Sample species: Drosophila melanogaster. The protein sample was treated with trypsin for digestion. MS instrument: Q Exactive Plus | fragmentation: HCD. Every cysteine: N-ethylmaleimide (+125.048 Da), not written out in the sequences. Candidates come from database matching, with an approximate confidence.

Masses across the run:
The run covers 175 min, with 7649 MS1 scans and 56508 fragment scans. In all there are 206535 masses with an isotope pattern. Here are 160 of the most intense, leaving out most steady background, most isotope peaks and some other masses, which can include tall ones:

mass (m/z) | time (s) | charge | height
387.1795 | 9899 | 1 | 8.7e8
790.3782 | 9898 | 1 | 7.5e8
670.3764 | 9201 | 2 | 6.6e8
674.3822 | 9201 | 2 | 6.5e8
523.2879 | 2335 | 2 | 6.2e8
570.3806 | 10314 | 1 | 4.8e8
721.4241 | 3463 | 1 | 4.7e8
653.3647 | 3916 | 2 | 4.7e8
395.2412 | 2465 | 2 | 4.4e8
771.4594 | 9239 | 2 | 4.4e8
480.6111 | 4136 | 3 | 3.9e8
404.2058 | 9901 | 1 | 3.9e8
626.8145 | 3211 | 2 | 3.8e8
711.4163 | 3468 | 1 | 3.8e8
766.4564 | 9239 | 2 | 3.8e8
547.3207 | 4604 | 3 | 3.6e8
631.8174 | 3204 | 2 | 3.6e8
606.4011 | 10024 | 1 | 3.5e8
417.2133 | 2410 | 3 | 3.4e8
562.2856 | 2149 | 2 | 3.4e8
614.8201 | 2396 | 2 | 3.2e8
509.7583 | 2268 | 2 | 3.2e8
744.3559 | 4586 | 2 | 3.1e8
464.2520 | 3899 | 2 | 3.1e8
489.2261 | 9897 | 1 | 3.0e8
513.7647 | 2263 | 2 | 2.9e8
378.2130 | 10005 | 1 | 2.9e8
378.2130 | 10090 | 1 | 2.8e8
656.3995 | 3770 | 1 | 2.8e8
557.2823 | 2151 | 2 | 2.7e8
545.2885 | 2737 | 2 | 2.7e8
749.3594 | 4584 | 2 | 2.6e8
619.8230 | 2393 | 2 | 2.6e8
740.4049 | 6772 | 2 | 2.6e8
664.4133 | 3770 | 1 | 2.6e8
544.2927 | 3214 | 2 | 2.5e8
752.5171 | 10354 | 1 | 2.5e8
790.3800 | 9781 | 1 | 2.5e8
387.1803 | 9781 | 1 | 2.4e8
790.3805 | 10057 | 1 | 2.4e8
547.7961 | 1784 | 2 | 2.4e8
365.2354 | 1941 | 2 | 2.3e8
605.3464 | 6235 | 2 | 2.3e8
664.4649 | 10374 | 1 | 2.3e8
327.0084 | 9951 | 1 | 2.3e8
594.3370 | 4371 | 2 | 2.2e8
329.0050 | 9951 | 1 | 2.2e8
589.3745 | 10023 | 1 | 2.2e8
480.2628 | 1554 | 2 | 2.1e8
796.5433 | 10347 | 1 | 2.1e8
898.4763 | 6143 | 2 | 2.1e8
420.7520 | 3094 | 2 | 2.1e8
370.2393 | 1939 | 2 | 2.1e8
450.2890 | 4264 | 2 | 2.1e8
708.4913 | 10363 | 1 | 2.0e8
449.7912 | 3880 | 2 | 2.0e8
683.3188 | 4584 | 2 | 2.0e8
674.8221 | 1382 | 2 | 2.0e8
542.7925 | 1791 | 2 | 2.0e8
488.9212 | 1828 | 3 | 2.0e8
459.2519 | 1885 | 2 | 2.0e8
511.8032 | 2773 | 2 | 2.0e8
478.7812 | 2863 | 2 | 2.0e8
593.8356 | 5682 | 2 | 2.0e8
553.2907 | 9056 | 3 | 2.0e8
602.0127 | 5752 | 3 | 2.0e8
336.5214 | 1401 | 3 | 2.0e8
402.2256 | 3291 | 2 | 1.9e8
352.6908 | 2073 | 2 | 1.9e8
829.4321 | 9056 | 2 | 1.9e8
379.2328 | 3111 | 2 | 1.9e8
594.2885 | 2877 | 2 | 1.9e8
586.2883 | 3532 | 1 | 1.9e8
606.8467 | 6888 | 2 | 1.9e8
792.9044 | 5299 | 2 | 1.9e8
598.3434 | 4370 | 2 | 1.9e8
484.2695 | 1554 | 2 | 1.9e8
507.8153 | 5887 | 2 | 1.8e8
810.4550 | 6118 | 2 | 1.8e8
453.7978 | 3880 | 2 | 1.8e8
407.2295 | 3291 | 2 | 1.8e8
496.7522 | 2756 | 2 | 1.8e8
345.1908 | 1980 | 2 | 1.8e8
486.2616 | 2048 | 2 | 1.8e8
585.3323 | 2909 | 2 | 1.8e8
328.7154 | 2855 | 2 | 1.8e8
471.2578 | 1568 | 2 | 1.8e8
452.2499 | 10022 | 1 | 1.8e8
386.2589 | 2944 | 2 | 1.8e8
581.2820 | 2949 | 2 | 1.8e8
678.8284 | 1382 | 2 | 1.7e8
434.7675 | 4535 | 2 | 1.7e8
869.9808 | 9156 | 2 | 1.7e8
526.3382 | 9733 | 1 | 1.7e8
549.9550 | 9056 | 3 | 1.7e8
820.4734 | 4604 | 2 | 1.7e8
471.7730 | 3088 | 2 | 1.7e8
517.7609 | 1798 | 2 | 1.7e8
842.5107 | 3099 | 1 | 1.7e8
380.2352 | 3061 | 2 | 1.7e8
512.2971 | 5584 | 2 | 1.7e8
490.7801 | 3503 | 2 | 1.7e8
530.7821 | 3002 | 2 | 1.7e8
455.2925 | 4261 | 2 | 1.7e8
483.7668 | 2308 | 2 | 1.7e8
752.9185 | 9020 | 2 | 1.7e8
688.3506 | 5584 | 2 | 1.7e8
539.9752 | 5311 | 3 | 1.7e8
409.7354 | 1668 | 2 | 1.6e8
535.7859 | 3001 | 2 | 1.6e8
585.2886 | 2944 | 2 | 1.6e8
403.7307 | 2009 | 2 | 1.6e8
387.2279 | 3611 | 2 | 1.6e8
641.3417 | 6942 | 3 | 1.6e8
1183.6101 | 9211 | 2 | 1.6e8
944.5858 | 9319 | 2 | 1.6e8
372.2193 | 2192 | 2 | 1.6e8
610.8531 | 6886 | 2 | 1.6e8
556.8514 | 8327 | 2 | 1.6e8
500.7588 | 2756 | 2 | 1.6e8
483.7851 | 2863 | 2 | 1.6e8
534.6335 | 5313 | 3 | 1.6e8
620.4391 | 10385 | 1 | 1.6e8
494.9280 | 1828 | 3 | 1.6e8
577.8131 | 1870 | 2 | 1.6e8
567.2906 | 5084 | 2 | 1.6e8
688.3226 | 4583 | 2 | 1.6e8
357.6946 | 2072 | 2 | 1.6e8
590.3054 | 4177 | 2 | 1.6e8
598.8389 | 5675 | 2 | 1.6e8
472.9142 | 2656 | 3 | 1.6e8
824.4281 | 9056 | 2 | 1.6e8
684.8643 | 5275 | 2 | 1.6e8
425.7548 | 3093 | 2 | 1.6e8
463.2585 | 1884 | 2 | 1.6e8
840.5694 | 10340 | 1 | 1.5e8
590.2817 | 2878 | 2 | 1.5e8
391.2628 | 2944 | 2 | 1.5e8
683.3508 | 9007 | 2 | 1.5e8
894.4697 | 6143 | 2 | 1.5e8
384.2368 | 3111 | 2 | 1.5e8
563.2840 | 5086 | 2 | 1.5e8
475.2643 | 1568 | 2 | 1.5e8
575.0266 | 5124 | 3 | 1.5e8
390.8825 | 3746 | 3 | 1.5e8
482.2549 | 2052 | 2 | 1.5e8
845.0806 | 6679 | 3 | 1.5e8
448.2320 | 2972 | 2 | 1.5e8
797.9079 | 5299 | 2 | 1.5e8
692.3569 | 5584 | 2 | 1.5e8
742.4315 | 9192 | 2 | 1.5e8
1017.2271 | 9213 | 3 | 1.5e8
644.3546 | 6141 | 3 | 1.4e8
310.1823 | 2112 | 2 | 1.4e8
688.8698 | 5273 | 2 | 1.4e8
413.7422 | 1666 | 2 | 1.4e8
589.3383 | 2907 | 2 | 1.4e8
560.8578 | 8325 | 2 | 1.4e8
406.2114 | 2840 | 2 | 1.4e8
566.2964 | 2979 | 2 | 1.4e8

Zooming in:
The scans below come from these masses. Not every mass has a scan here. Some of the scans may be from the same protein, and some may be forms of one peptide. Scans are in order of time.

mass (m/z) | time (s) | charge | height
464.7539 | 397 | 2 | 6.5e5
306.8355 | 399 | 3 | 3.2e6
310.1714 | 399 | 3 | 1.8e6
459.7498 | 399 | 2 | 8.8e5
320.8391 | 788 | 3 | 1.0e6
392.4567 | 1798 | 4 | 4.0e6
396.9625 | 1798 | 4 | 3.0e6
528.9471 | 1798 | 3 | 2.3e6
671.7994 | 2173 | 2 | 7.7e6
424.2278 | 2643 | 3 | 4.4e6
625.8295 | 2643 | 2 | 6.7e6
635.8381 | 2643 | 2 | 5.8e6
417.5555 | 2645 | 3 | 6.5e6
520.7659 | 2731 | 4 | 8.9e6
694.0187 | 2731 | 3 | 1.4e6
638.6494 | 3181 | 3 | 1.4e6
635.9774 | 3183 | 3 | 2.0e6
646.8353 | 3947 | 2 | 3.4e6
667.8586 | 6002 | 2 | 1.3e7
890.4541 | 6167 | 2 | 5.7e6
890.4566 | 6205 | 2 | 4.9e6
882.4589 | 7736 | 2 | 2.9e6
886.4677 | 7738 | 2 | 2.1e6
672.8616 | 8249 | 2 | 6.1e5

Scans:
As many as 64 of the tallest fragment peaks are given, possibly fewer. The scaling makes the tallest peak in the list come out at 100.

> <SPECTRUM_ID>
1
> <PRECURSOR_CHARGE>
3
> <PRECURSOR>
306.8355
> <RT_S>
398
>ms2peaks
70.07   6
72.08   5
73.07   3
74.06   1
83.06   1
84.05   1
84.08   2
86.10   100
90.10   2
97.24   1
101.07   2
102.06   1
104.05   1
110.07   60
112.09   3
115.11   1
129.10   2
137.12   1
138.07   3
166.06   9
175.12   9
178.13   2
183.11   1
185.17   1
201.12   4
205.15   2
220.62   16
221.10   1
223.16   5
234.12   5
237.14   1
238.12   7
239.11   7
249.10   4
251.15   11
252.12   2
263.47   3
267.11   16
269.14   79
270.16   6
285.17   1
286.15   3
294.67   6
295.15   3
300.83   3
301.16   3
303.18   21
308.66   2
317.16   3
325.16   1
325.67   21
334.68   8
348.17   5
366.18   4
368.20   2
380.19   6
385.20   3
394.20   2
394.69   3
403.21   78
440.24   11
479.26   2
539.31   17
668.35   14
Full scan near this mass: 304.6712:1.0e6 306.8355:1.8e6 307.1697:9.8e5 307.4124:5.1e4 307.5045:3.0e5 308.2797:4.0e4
Plausible peptides:
- LHEVHQR	very high, 99%
Protein: Nuclear pore complex protein Nup58 (Nup58, Q9VDV3)
Marked peaks:
86.10	imm L/I
269.14	y6^3+
403.21	y6^2+
110.07	imm H
325.67	y5-18^2+
303.18	y2
539.31	y4
220.62	y3^2+
267.11	int(HE)
668.35	y5
251.15	b2
440.24	y3
175.12	y1
334.68	y5^2+
239.11	int(HE-28)
270.16	y4^2+
380.19	b3
72.08	imm V
348.17	int(HEV-18)
223.16	a2
249.10	int(HE-18)
366.18	int(HEV)
286.15	y2-17
301.16	precursor-17^3+
300.83	precursor-18^3+
112.09	imm R-17
394.69	y6-17^2+
394.20	y6-18^2+
308.66	b5^2+
101.07	imm Q
479.26	b4
84.05	imm E-18
285.17	y2-18
237.14	int(VH)
102.06	imm E

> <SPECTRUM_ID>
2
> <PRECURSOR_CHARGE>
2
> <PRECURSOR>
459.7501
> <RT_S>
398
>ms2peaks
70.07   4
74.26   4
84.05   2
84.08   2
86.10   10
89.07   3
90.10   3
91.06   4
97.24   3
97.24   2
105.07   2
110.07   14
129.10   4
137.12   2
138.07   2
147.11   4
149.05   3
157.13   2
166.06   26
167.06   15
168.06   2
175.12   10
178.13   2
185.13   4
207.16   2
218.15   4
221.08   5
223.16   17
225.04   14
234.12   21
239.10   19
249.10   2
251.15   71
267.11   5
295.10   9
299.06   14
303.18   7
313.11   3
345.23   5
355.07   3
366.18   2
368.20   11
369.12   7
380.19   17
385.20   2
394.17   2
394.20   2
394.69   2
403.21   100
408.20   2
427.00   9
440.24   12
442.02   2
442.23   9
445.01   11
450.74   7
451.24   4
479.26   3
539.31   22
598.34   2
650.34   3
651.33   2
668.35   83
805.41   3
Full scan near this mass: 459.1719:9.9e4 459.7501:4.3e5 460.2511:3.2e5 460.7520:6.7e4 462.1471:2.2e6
The same neutral mass as scan 1, in a different charge state and at about the same time. The peaks in common include scan 1's b3, b4, y1, y2, y3, y4, y5 and y6^2+.
Plausible peptides:
- LHEVHQR	very high, 99%
Protein: Nuclear pore complex protein Nup58 (Nup58, Q9VDV3)
Marked peaks:
403.21	y6^2+
668.35	y5
251.15	b2
539.31	y4
223.16	a2
380.19	b3
110.07	imm H
440.24	y3
175.12	y1
86.10	imm L/I
450.74	precursor-18^2+
303.18	y2
267.11	int(HE)
451.24	precursor-17^2+
805.41	y6
479.26	b4
650.34	y5-18
366.18	int(HEV)
394.69	y6-17^2+
651.33	y5-17
249.10	int(HE-18)
394.20	y6-18^2+
84.05	imm E-18

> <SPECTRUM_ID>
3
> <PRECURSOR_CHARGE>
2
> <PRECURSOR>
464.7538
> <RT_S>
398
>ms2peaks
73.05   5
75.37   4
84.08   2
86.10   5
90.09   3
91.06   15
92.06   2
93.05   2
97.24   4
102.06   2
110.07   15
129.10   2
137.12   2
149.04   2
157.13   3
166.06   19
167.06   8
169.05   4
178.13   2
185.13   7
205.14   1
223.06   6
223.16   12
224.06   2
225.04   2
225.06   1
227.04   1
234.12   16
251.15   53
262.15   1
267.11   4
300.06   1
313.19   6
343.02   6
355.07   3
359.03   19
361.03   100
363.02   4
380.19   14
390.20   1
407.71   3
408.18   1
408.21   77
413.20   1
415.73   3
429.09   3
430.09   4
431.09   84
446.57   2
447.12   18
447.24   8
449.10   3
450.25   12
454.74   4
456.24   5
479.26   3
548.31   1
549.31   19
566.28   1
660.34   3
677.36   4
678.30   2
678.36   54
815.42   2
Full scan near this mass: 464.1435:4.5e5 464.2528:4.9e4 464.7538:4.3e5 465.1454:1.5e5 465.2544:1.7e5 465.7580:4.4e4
Relative to scan 2, this peptide measures about 10.01 Da heavier. Recurring here: that scan's b2, b3 and b4. Moved by the same mass: scan 2's y1 to 185.13, y2 to 313.19, y3 to 450.25, y4 to 549.31, y5 to 678.36.
Plausible peptides:
- LHEVHQR(+10)	very high, 99%
Protein: Nuclear pore complex protein Nup58 (Nup58, Q9VDV3)
Marked peaks:
408.21	y6^2+
678.36	y5
251.15	b2
549.31	y4
110.07	imm H
380.19	b3
450.25	y3
223.16	a2
185.13	y1
313.19	y2
86.10	imm L/I
456.24	precursor-17^2+
267.11	int(HE)
660.34	y5-18
479.26	b4
815.42	y6
102.06	imm E

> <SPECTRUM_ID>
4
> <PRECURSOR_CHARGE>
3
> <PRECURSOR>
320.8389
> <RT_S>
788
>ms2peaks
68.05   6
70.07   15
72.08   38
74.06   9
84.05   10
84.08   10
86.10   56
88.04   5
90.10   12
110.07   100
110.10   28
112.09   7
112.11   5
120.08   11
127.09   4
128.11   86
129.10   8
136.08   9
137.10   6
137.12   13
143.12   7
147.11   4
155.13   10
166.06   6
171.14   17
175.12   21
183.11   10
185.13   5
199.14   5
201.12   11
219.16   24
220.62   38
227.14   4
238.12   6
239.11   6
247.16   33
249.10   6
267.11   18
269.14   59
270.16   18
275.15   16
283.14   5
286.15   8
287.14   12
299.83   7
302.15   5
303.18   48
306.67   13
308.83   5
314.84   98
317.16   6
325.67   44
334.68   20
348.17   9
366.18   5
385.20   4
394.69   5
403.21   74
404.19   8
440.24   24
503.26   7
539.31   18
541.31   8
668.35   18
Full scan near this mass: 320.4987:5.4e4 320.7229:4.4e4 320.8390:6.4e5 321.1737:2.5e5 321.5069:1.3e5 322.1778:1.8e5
Relative to scan 2, the neutral mass is about 42.01 Da heavier. Shared peaks include scan 2's y1, y2, y3, y4, y5 and y6^2+.
Plausible peptides:
- (ac)-LHEVHQR	high, 90%
Protein: Nuclear pore complex protein Nup58 (Nup58, Q9VDV3)
Marked peaks:
110.07	imm H
314.84	precursor-18^3+
128.11	a1
403.21	y6^2+
269.14	y6^3+
86.10	imm L/I
303.18	y2
325.67	y5-18^2+
72.08	imm V
220.62	y3^2+
440.24	y3
175.12	y1
334.68	y5^2+
539.31	y4
668.35	y5
267.11	int(HE)
270.16	y4^2+
275.15	b2-18
84.05	imm E-18
348.17	int(HEV-18)
404.19	b3-18
286.15	y2-17
503.26	b4-18
112.09	imm R-17
239.11	int(HE-28)
249.10	int(HE-18)
366.18	int(HEV)
394.69	y6-17^2+

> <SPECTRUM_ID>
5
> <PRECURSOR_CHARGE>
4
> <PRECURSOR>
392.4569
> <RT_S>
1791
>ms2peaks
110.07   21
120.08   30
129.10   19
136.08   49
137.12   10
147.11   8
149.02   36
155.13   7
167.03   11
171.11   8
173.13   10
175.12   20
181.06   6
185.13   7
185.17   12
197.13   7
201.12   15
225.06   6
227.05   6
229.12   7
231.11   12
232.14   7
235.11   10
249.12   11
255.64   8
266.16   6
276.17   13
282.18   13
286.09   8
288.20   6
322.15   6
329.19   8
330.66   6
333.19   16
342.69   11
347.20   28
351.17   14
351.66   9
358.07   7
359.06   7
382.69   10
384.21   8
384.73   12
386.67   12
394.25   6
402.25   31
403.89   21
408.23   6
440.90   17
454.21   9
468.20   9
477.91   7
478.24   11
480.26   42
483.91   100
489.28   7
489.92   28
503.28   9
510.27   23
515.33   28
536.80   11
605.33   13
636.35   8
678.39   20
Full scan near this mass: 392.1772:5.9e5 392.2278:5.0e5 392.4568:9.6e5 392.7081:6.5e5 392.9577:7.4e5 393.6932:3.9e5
Plausible peptides:
- VEEHKEHYLNLR	very high, 99%
Protein: Nuclear pore complex protein Nup58 (Nup58, Q9VDV3)
Marked peaks:
136.08	imm Y
402.25	y3
515.33	y4
489.92	y11^3+
110.07	imm H
403.89	y9^3+
175.12	y1
678.39	y5
201.12	a2
605.33	y9^2+
536.80	y8^2+
229.12	b2
408.23	y6^2+
288.20	y2

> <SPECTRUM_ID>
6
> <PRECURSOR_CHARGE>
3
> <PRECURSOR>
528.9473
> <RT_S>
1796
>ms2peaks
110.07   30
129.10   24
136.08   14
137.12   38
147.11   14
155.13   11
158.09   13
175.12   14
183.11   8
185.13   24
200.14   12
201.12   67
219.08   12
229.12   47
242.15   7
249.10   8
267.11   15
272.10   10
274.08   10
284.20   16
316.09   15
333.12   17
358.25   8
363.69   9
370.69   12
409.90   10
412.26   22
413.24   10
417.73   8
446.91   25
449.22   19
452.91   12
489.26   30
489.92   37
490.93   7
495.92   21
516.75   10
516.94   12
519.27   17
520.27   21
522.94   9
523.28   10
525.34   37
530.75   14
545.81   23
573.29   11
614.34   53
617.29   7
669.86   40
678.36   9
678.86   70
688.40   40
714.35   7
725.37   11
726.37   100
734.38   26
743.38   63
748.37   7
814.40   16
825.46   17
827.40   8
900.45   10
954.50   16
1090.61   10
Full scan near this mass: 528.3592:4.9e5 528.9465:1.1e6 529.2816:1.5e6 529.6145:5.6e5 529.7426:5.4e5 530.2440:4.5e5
Compared with scan 5, this peptide measures about 18.02 Da heavier. Shared peaks include that scan's b2. Moved by the same mass, divided by the ion's charge: that scan's y8^2+ to 545.81, y9^2+ to 614.34, y9^3+ to 409.90, y11^3+ to 495.92.
Plausible peptides:
- VEEHK(+8)EHYLNLR(+10)	very high, 99%
Protein: Nuclear pore complex protein Nup58 (Nup58, Q9VDV3)
Marked peaks:
678.86	y10^2+
201.12	a2
743.38	y11^2+
614.34	y9^2+
229.12	b2
688.40	y5
669.86	y10-18^2+
525.34	y4
110.07	imm H
734.38	y11-18^2+
185.13	y1
545.81	y8^2+
412.26	y3
495.92	y11^3+
449.22	b7^2+
825.46	y6
954.50	y7
267.11	int(EH)
530.75	b8^2+
136.08	imm Y
452.91	y10^3+
409.90	y9^3+
523.28	precursor-17^3+
413.24	y6^2+
1090.61	y8
522.94	precursor-18^3+
249.10	int(EH-18)

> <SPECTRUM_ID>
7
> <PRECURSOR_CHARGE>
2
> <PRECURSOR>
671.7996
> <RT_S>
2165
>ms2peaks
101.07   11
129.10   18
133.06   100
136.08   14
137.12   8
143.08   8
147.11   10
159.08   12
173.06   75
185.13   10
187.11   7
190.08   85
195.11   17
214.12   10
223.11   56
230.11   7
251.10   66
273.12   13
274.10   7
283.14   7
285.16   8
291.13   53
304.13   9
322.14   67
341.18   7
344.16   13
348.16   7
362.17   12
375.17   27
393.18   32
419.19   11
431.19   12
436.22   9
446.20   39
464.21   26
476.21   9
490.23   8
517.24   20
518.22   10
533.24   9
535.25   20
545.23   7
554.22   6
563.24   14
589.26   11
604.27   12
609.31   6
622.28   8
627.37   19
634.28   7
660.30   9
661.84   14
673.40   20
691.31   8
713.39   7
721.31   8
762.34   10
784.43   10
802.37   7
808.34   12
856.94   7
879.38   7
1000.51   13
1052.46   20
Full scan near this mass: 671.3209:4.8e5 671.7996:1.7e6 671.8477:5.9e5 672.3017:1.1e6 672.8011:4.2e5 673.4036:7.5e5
Plausible peptides:
- SYAAAASSASNATGN	very high, 99%
Protein: Nuclear pore complex protein Nup58 (Nup58, Q9VDV3)
Marked peaks:
133.06	y1
190.08	y2
173.06	y2-17
322.14	b3
251.10	b2
223.11	a2
291.13	y3
446.20	b5-18
393.18	b4
375.17	b4-18
464.21	b5
517.24	b6-18
535.25	b6
1052.46	b12
563.24	y6
136.08	imm Y
273.12	y3-18
344.16	y4-18
604.27	b7-18
159.08	int(AS)
362.17	y4
808.34	y9
762.34	b9-18
214.12	int(AAA)
436.22	a5
304.13	b3-18
476.21	y5
691.31	b8-18
721.31	y8
285.16	int(AAAA)
143.08	int(AA)
622.28	b7
634.28	y7
879.38	y10
274.10	y3-17
230.11	int(AAS)
545.23	y6-18

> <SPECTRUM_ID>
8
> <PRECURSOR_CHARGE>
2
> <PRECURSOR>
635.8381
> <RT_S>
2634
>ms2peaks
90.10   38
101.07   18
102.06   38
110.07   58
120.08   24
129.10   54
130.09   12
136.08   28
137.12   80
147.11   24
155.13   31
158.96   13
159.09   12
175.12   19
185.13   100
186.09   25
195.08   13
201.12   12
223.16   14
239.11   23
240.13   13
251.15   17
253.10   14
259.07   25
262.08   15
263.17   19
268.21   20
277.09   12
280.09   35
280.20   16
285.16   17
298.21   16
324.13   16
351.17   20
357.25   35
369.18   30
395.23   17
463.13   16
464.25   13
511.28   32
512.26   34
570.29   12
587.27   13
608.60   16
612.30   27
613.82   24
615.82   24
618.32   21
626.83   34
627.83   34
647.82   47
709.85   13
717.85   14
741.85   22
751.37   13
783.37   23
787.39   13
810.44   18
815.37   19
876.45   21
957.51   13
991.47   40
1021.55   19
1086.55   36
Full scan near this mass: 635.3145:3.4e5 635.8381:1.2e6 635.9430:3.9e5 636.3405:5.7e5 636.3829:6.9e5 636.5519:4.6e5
Plausible peptides:
- LR(+10)DTTNVFER(+10)	very high, 99%
Protein: Nuclear pore complex protein Nup58 (Nup58, Q9VDV3)
Marked peaks:
185.13	y1
991.47	y8
102.06	imm E
1086.55	b9
626.83	precursor-18^2+
120.08	imm F
876.45	y7
263.17	b2-17
810.44	b7
395.23	b3
280.20	b2
957.51	b8
570.29	y9-18^2+

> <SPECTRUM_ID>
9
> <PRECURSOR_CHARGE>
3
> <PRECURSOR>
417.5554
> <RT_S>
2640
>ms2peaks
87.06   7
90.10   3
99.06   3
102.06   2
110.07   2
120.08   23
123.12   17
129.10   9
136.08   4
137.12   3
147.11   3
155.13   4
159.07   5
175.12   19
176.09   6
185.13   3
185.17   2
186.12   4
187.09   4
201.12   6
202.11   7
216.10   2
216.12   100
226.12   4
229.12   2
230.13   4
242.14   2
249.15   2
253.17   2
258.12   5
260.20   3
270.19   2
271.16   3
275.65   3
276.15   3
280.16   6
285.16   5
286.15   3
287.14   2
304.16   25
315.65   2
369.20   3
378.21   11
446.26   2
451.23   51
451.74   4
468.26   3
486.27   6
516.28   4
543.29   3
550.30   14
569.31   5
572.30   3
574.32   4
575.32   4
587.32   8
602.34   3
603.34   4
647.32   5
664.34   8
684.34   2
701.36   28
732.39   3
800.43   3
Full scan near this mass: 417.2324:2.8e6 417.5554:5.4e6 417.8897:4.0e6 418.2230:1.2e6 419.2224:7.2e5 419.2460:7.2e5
Plausible peptides:
- LRDTTNVFER	very high, 99%
Protein: Nuclear pore complex protein Nup58 (Nup58, Q9VDV3)
Marked peaks:
451.23	y3
701.36	b6
304.16	y2
120.08	imm F
175.12	y1
550.30	y4
664.34	y5
587.32	b5
87.06	imm N
486.27	b4
569.31	b5-18
647.32	y5-17
285.16	b5-18^2+
226.12	y3^2+
275.65	y4^2+
286.15	y2-18
800.43	b7
468.26	b4-18
253.17	b2-17
102.06	imm E
270.19	b2
216.10	int(TN)
684.34	b6-17
287.14	y2-17

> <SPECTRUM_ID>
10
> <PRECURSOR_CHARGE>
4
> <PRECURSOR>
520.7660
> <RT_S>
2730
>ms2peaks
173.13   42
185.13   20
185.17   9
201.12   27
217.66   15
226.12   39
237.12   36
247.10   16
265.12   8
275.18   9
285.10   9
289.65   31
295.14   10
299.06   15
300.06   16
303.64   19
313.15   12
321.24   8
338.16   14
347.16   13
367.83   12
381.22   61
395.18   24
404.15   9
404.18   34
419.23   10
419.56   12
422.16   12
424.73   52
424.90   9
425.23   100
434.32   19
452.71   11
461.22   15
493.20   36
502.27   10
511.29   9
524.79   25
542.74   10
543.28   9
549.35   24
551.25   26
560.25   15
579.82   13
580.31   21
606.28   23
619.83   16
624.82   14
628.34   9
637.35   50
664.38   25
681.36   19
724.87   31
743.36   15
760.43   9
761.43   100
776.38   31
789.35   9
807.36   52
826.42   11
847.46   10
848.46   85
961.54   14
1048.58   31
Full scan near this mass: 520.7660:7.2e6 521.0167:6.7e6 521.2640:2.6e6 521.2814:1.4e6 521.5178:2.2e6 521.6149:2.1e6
Plausible peptides:
- HM(ox)HAISNPQSISPDDLK(+8)R(+10)	very high, 98%
Protein: Nuclear pore complex protein Nup58 (Nup58, Q9VDV3)
Marked peaks:
761.43	y6
425.23	y11^3+
848.46	y7
381.22	y6^2+
424.73	y7^2+
807.36	b7
637.35	y11^2+
173.13	int(IS-28)
226.12	int(PQ)
493.20	b4
404.18	b7^2+
1048.58	y9
201.12	int(IS)
551.25	b10-18^2+
524.79	y9^2+
664.38	y5
395.18	b7-18^2+
549.35	y4
606.28	b5
580.31	y10-17^2+
185.13	y1
303.64	b5^2+
434.32	y3
247.10	b4^2+
560.25	b10^2+
217.66	y3^2+
743.36	b7-64
961.54	y8
338.16	b6-18^2+
347.16	b6^2+
579.82	y10-18^2+
313.15	int(PQS)
422.16	b3
452.71	b8^2+
295.14	int(PQS-18)
789.35	b7-18
275.18	y4^2+
285.10	b2
628.34	y11-18^2+
404.15	b3-18
321.24	y2

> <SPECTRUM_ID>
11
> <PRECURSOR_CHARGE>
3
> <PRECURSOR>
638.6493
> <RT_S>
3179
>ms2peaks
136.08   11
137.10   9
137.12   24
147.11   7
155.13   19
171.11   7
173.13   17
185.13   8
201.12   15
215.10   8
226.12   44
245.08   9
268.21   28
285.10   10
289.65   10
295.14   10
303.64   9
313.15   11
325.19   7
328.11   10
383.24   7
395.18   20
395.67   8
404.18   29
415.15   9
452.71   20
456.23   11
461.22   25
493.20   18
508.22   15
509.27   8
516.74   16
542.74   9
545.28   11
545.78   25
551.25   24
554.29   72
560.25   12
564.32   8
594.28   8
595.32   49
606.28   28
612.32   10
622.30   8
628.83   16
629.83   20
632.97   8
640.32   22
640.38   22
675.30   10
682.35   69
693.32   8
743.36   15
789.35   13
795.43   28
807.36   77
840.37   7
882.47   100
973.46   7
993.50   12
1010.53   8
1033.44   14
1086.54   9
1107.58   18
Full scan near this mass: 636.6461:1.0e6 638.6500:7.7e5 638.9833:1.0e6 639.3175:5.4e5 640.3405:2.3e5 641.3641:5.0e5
Against scan 10, this peptide measures about 166.11 Da lighter. Shared peaks include scan 10's b2, b4, b5, b5^2+, b7, b7^2+, b8^2+ and b10^2+. Shifted by that mass: scan 10's y2 to 155.13 (y1 here), y3 to 268.21 (y2 here), y4 to 383.24 (y3 here), y6 to 595.32 (y5 here), y7 to 682.35 (y6 here).
Plausible peptides:
- HM(ox)HAISNPQSISPDDLK(+8)	very high, 98%
Protein: Nuclear pore complex protein Nup58 (Nup58, Q9VDV3)
Marked peaks:
882.47	y8
807.36	b7
554.29	y10^2+
682.35	y6
595.32	y5
226.12	int(PQ)
404.18	b7^2+
795.43	y7
268.21	y2
606.28	b5
545.78	y10-17^2+
137.12	y1-18
551.25	b10-18^2+
395.18	b7-18^2+
452.71	b8^2+
155.13	y1
493.20	b4
1107.58	y10
173.13	int(IS-28)
516.74	b9^2+
743.36	b7-64
508.22	b9-17^2+
201.12	int(IS)
789.35	b7-18
560.25	b10^2+
993.50	y9-17
313.15	int(PQS)
545.28	y10-18^2+
289.65	y5-17^2+
328.11	int(PDD)
675.30	b6-18
285.10	b2
295.14	int(PQS-18)
303.64	b5^2+
415.15	int(SPDD)
395.67	b7-17^2+
185.13	int(AI)
1010.53	y9
632.97	precursor-17^3+
693.32	b6
383.24	y3

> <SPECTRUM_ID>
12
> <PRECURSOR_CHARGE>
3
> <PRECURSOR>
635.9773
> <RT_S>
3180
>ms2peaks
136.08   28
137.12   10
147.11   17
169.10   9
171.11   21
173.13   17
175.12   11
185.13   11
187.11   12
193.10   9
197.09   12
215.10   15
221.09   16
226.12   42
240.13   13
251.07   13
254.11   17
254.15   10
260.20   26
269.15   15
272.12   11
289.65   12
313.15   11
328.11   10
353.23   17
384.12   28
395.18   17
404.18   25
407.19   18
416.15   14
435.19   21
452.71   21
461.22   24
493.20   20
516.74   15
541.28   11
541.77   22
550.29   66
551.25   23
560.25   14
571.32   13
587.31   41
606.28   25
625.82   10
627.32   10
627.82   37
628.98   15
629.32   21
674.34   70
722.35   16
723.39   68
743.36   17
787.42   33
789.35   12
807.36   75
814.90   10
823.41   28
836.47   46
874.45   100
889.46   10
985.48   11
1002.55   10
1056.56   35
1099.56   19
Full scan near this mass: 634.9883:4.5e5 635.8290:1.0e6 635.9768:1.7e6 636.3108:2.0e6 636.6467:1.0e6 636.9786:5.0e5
Relative to scan 11, this peptide measures about 8.02 Da lighter. Shared peaks include that scan's b4, b5, b7, b7^2+, b8^2+, b9^2+ and b10^2+. Shifted by that mass: scan 11's y1 to 147.11, y2 to 260.20, y5 to 587.31, y6 to 674.34, y7 to 787.42.
Plausible peptides:
- HM(ox)HAISNPQSISPDDLK	very high, 99%
Protein: Nuclear pore complex protein Nup58 (Nup58, Q9VDV3)
Marked peaks:
874.45	y8
807.36	b7
674.34	y6
550.29	y10^2+
226.12	int(PQ)
587.31	y5
787.42	y7
260.20	y2
404.18	b7^2+
606.28	b5
551.25	b10-18^2+
541.77	y10-17^2+
629.32	b6-64
452.71	b8^2+
493.20	b4
1099.56	y10
147.11	y1
395.18	b7-18^2+
743.36	b7-64
516.74	b9^2+
560.25	b10^2+
789.35	b7-18
541.28	y10-18^2+
985.48	y9-17
313.15	int(PQS)
185.13	int(AI)
328.11	int(PDD)

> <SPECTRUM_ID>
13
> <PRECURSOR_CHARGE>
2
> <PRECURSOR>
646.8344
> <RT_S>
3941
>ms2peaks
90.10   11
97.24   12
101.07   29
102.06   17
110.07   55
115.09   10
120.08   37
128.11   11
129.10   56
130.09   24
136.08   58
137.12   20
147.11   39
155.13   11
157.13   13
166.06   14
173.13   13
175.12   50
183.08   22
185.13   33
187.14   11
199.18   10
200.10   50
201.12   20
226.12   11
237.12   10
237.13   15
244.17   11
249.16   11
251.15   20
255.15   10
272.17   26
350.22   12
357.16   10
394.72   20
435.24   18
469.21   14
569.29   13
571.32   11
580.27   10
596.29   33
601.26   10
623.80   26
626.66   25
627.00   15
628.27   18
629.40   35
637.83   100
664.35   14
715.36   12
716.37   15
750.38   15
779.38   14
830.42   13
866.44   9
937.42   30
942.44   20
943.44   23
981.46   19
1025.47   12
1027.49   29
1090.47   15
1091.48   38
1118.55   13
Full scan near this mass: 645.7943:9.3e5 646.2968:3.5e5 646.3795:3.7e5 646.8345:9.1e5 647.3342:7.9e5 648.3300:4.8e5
Plausible peptides:
- (ac)-LRDTTNVFER	low, 40%
Protein: Nuclear pore complex protein Nup58 (Nup58, Q9VDV3), if the peptide is right
Marked peaks:
637.83	precursor-18^2+
175.12	y1
120.08	imm F
981.46	y8
102.06	imm E
664.35	y5
569.29	y9^2+
1118.55	b9
128.11	a1
866.44	y7

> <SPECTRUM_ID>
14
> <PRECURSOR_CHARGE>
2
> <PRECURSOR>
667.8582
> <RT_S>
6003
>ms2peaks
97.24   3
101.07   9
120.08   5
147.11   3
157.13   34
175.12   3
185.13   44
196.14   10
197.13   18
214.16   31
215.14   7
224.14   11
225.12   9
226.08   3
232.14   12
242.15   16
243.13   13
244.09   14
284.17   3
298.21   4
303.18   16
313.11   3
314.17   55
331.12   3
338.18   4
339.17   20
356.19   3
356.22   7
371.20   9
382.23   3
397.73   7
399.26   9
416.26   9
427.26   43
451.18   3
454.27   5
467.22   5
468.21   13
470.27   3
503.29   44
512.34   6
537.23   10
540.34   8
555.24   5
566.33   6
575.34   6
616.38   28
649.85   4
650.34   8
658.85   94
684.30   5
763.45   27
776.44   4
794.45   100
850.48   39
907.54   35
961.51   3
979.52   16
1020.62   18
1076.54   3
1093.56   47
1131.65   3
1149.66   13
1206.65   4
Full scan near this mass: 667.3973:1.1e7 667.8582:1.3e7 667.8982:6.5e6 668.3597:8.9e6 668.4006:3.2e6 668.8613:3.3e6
Plausible peptides:
- QLNESFISLAGR	very high, 99%
Protein: Nuclear pore complex protein Nup58 (Nup58, Q9VDV3)
Marked peaks:
658.85	precursor-18^2+
1093.56	y10
503.29	y5
850.48	y8
214.16	a2
616.38	y6
763.45	y7
339.17	b3-17
242.15	b2
979.52	y9
303.18	y3
244.09	int(NE)
468.21	b4-17
232.14	y2
224.14	b2-18
225.12	b2-17
101.07	a1
416.26	y4
555.24	b5-17
120.08	imm F
467.22	b4-18
338.18	b3-18
1206.65	y11
331.12	int(NES)
226.08	int(NE-18)
961.51	y9-18
313.11	int(NES-18)
175.12	y1
1076.54	y10-17
356.19	b3
Probably mixed in: ALEILPNLVSHK, 2+, precursor 667.40. Ions: y1 147.11, b2 185.13, y2 284.17, b3 314.17, y3 371.20, b4 427.26, y4 470.27, b5 540.34, y7 794.45, y8 907.54, y9 1020.62, y10 1149.66

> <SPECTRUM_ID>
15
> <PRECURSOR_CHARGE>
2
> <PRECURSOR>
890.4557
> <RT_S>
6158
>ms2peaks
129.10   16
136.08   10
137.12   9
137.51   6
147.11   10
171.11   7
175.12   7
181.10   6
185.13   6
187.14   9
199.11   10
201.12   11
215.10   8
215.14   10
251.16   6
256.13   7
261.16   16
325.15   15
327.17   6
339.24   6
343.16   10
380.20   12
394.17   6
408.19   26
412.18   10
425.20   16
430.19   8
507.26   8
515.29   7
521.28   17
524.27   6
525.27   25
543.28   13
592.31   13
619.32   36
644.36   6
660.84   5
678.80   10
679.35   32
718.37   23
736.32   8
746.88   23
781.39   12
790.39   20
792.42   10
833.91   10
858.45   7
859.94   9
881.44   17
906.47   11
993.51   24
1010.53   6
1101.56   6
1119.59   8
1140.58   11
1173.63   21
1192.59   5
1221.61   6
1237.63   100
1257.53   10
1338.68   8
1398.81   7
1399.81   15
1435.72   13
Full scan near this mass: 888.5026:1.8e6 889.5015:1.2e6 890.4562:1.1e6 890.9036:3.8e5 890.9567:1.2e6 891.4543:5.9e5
Plausible peptides:
- ISSGPTPFSNISALM(ox)NK	very high, 99%
Protein: Nuclear pore complex protein Nup58 (Nup58, Q9VDV3)
Marked peaks:
1237.63	y11
619.32	y11^2+
679.35	y6
408.19	y3
525.27	b6-18
993.51	y9
718.37	y13^2+
746.88	y14^2+
1173.63	y11-64
790.39	y15^2+
521.28	y4
881.44	precursor-18^2+
129.10	y1-18
261.16	y2
592.31	y5
543.28	b6
1435.72	y13
781.39	y15-18^2+
201.12	b2
906.47	y8
1140.58	y10
833.91	y16^2+
343.16	int(SGPT)
792.42	y7
147.11	y1
199.11	int(PT)
1338.68	y12
171.11	int(PT-28)
256.13	int(GPT)
515.29	a6
858.45	precursor-64^2+
185.13	int(AL)
181.10	int(PT-18)
1101.56	b11
327.17	b4-18
660.84	y12-18^2+

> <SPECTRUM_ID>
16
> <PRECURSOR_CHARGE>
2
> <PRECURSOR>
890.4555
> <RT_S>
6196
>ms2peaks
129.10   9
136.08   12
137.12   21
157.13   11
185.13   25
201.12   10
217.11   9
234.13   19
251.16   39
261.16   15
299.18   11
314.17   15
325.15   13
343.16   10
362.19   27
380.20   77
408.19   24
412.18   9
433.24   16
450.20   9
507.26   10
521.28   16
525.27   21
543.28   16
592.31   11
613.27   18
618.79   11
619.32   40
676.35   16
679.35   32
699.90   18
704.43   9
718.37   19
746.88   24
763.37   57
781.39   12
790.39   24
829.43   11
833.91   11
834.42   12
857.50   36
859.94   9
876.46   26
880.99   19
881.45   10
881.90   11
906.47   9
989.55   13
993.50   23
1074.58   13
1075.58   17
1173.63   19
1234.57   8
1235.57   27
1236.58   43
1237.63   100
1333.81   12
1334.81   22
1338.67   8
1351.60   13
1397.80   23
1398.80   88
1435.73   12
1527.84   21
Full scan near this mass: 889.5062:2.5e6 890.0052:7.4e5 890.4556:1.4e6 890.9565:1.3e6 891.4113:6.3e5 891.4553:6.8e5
The same precursor as scan 15. The peaks in common include scan 15's y11, y11^2+, y12, y13, y13^2+, y14^2+, y15^2+ and y16^2+.
Plausible peptides:
- ISSGPTPFSNISALM(ox)NK	very high, 99%
Protein: Nuclear pore complex protein Nup58 (Nup58, Q9VDV3)
Marked peaks:
1237.63	y11
619.32	y11^2+
679.35	y6
746.88	y14^2+
790.39	y15^2+
408.19	y3
993.50	y9
525.27	b6-18
1173.63	y11-64
718.37	y13^2+
543.28	b6
521.28	y4
261.16	y2
781.39	y15-18^2+
1435.73	y13
833.91	y16^2+
592.31	y5
343.16	int(SGPT)
881.45	precursor-18^2+
201.12	b2
906.47	y8
129.10	y1-18
1338.67	y12

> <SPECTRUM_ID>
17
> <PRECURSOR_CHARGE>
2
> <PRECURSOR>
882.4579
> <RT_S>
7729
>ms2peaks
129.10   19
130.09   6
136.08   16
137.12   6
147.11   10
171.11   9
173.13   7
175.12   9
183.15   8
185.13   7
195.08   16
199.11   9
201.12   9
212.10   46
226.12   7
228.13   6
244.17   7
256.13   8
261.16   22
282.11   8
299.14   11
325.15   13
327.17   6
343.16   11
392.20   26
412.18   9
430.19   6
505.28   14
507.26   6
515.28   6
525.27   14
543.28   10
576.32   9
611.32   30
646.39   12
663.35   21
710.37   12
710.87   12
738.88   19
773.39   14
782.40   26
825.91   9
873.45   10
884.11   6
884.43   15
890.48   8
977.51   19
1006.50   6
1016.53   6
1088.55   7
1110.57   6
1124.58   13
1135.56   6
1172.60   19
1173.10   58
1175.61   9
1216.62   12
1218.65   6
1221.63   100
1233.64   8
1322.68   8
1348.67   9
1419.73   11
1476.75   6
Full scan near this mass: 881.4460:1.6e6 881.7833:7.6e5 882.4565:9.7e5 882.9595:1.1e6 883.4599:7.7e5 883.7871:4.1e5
Compared with scan 16, this peptide measures about 16.00 Da lighter. Shared peaks include that scan's b2, b6 and y2. Shifted by that mass: that scan's y3 to 392.20, y4 to 505.28, y5 to 576.32, y6 to 663.35, y8 to 890.48.
Plausible peptides:
- ISSGPTPFSNISALMNK	very high, 99%
Protein: Nuclear pore complex protein Nup58 (Nup58, Q9VDV3)
Marked peaks:
1221.63	y11
611.32	y11^2+
392.20	y3
782.40	y15^2+
261.16	y2
663.35	y6
738.88	y14^2+
129.10	y1-18
977.51	y9
505.28	y4
773.39	y15-18^2+
525.27	b6-18
1124.58	y10
710.87	y13^2+ isotope
710.37	y13^2+
1419.73	y13
343.16	int(SGPT)
873.45	precursor-18^2+
147.11	y1
543.28	b6
201.12	b2
825.91	y16^2+
576.32	y5
171.11	int(PT-28)
199.11	int(PT)
890.48	y8
256.13	int(GPT)
1322.68	y12
185.13	int(AL)
173.13	a2
327.17	b4-18
130.09	y1-17
1476.75	y14
228.13	int(NI)
515.28	a6

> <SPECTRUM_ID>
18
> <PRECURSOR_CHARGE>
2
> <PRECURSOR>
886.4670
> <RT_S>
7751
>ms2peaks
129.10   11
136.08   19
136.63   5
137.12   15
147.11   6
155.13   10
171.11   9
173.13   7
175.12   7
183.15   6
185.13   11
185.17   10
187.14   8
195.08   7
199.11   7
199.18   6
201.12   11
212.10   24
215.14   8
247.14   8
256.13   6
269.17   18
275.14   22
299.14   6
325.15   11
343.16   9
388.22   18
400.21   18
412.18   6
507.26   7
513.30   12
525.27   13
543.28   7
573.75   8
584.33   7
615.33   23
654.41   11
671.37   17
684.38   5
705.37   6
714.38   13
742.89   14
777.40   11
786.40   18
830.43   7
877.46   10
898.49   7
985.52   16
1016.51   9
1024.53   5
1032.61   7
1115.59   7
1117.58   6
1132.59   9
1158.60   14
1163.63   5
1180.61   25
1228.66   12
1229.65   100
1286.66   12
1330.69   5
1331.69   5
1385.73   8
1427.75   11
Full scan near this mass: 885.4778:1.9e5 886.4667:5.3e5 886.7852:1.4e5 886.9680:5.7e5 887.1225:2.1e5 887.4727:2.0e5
Against scan 17, this peptide measures about 8.02 Da heavier. Shared peaks include that scan's b2 and b6. Moved by the same mass: that scan's y1 to 155.13, y2 to 269.17, y3 to 400.21, y4 to 513.30, y5 to 584.33.
Plausible peptides:
- ISSGPTPFSNISALMNK(+8)	very high, 99%
Protein: Nuclear pore complex protein Nup58 (Nup58, Q9VDV3)
Marked peaks:
1229.65	y11
615.33	y11^2+
400.21	y3
786.40	y15^2+
269.17	y2
671.37	y6
985.52	y9
137.12	y1-18
742.89	y14^2+
525.27	b6-18
714.38	y13^2+
513.30	y4
777.40	y15-18^2+
201.12	b2
185.13	int(AL)
1427.75	y13
877.46	precursor-18^2+
155.13	y1
343.16	int(SGPT)
171.11	int(PT-28)
1132.59	y10
584.33	y5
543.28	b6
898.49	y8
173.13	a2
199.11	int(PT)
256.13	int(GPT)
705.37	y13-18^2+
1331.69	y12 isotope
1330.69	y12

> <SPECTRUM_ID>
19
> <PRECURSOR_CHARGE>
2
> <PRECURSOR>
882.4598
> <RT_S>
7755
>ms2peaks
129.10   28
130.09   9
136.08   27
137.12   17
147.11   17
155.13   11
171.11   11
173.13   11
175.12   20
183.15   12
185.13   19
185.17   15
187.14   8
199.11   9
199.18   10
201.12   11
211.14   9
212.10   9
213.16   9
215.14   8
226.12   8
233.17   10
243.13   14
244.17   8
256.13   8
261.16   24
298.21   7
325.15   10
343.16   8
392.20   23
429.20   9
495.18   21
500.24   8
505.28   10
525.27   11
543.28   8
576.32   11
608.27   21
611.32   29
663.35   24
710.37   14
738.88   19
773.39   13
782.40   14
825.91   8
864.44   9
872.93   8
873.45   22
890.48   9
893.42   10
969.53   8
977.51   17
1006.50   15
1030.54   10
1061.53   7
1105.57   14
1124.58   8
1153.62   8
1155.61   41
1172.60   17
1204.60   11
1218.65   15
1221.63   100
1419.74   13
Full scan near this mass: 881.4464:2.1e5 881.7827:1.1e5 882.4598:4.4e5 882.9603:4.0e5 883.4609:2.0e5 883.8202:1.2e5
The same precursor as scan 17 and at about the same time. Recurring here: that scan's y10, y11, y11^2+, y13, y13^2+, y14^2+, y15^2+ and y16^2+.
Plausible peptides:
- ISSGPTPFSNISALMNK	very high, 99%
Protein: Nuclear pore complex protein Nup58 (Nup58, Q9VDV3)
Marked peaks:
1221.63	y11
611.32	y11^2+
129.10	y1-18
261.16	y2
663.35	y6
392.20	y3
873.45	precursor-18^2+
738.88	y14^2+
185.13	int(AL)
147.11	y1
977.51	y9
782.40	y15^2+
710.37	y13^2+
1419.74	y13
773.39	y15-18^2+
576.32	y5
173.13	a2
201.12	b2
171.11	int(PT-28)
1204.60	y11-17
525.27	b6-18
505.28	y4
890.48	y8
130.09	y1-17
199.11	int(PT)
1124.58	y10
343.16	int(SGPT)
543.28	b6
825.91	y16^2+
256.13	int(GPT)

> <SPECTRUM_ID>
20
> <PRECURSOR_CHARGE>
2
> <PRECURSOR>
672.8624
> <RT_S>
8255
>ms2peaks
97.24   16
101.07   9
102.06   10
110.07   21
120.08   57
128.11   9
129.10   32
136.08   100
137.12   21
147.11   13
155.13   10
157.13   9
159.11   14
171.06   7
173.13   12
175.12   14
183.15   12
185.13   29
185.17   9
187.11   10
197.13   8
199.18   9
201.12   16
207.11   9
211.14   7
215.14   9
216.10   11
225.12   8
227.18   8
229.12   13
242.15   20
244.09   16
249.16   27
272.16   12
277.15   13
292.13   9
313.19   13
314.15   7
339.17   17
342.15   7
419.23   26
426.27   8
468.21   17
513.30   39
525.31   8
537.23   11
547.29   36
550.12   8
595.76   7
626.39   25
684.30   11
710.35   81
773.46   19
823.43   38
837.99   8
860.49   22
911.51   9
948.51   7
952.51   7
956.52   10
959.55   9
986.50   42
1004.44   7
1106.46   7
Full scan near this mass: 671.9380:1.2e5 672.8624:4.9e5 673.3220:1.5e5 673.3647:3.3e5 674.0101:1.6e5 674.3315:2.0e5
Compared with scan 14, this peptide measures about 10.01 Da heavier. The peaks in common include that scan's b2. Moved by the same mass: that scan's y1 to 185.13, y3 to 313.19, y4 to 426.27, y5 to 513.30, y6 to 626.39.
Plausible peptides:
- QLNESFISLAGR(+10)	very high, 99%
Protein: Nuclear pore complex protein Nup58 (Nup58, Q9VDV3)
Marked peaks:
120.08	imm F
513.30	y5
185.13	y1
626.39	y6
860.49	y8
242.15	b2
773.46	y7
468.21	b4-17
339.17	b3-17
313.19	y3
272.16	int(SLA)
102.06	imm E
101.07	a1
225.12	b2-17
426.27	y4

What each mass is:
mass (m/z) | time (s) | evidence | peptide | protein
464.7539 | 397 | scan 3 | LHEVHQR(+10) | Nup58
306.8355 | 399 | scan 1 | LHEVHQR | Nup58
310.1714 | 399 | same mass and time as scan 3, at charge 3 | LHEVHQR(+10) | Nup58
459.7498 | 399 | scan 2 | LHEVHQR | Nup58
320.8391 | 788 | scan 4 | (ac)-LHEVHQR | Nup58
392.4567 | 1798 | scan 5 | VEEHKEHYLNLR | Nup58
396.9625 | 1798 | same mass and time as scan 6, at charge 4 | VEEHK(+8)EHYLNLR(+10) | Nup58
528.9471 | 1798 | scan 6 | VEEHK(+8)EHYLNLR(+10) | Nup58
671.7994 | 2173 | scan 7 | SYAAAASSASNATGN | Nup58
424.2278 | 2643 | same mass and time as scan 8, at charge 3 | LR(+10)DTTNVFER(+10) | Nup58
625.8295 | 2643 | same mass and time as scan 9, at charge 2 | LRDTTNVFER | Nup58
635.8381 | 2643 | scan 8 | LR(+10)DTTNVFER(+10) | Nup58
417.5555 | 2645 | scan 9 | LRDTTNVFER | Nup58
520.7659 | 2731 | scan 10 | HM(ox)HAISNPQSISPDDLK(+8)R(+10) | Nup58
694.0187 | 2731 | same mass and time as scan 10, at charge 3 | HM(ox)HAISNPQSISPDDLK(+8)R(+10) | Nup58
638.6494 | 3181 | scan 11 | HM(ox)HAISNPQSISPDDLK(+8) | Nup58
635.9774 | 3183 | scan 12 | HM(ox)HAISNPQSISPDDLK | Nup58
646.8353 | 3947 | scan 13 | (ac)-LRDTTNVFER (only a guess) | Nup58, if the peptide is right
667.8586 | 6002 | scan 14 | QLNESFISLAGR | Nup58
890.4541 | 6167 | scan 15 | ISSGPTPFSNISALM(ox)NK | Nup58
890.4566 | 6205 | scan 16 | ISSGPTPFSNISALM(ox)NK | Nup58
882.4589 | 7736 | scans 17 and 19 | ISSGPTPFSNISALMNK | Nup58
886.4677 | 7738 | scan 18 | ISSGPTPFSNISALMNK(+8) | Nup58
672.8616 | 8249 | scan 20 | QLNESFISLAGR(+10) | Nup58

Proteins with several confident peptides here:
- Scans 1, 2, 3, 4, 5, 6, 7, 8, 9, 10, 11, 12, 14, 15, 16, 17, 18, 19 and 20: 8 peptides of Nuclear pore complex protein Nup58 (Nup58, Q9VDV3). These scans cover residues 437-454, 458-488, 492-501 and 515-546 of its 546 residues. Scan 13 may belong here too.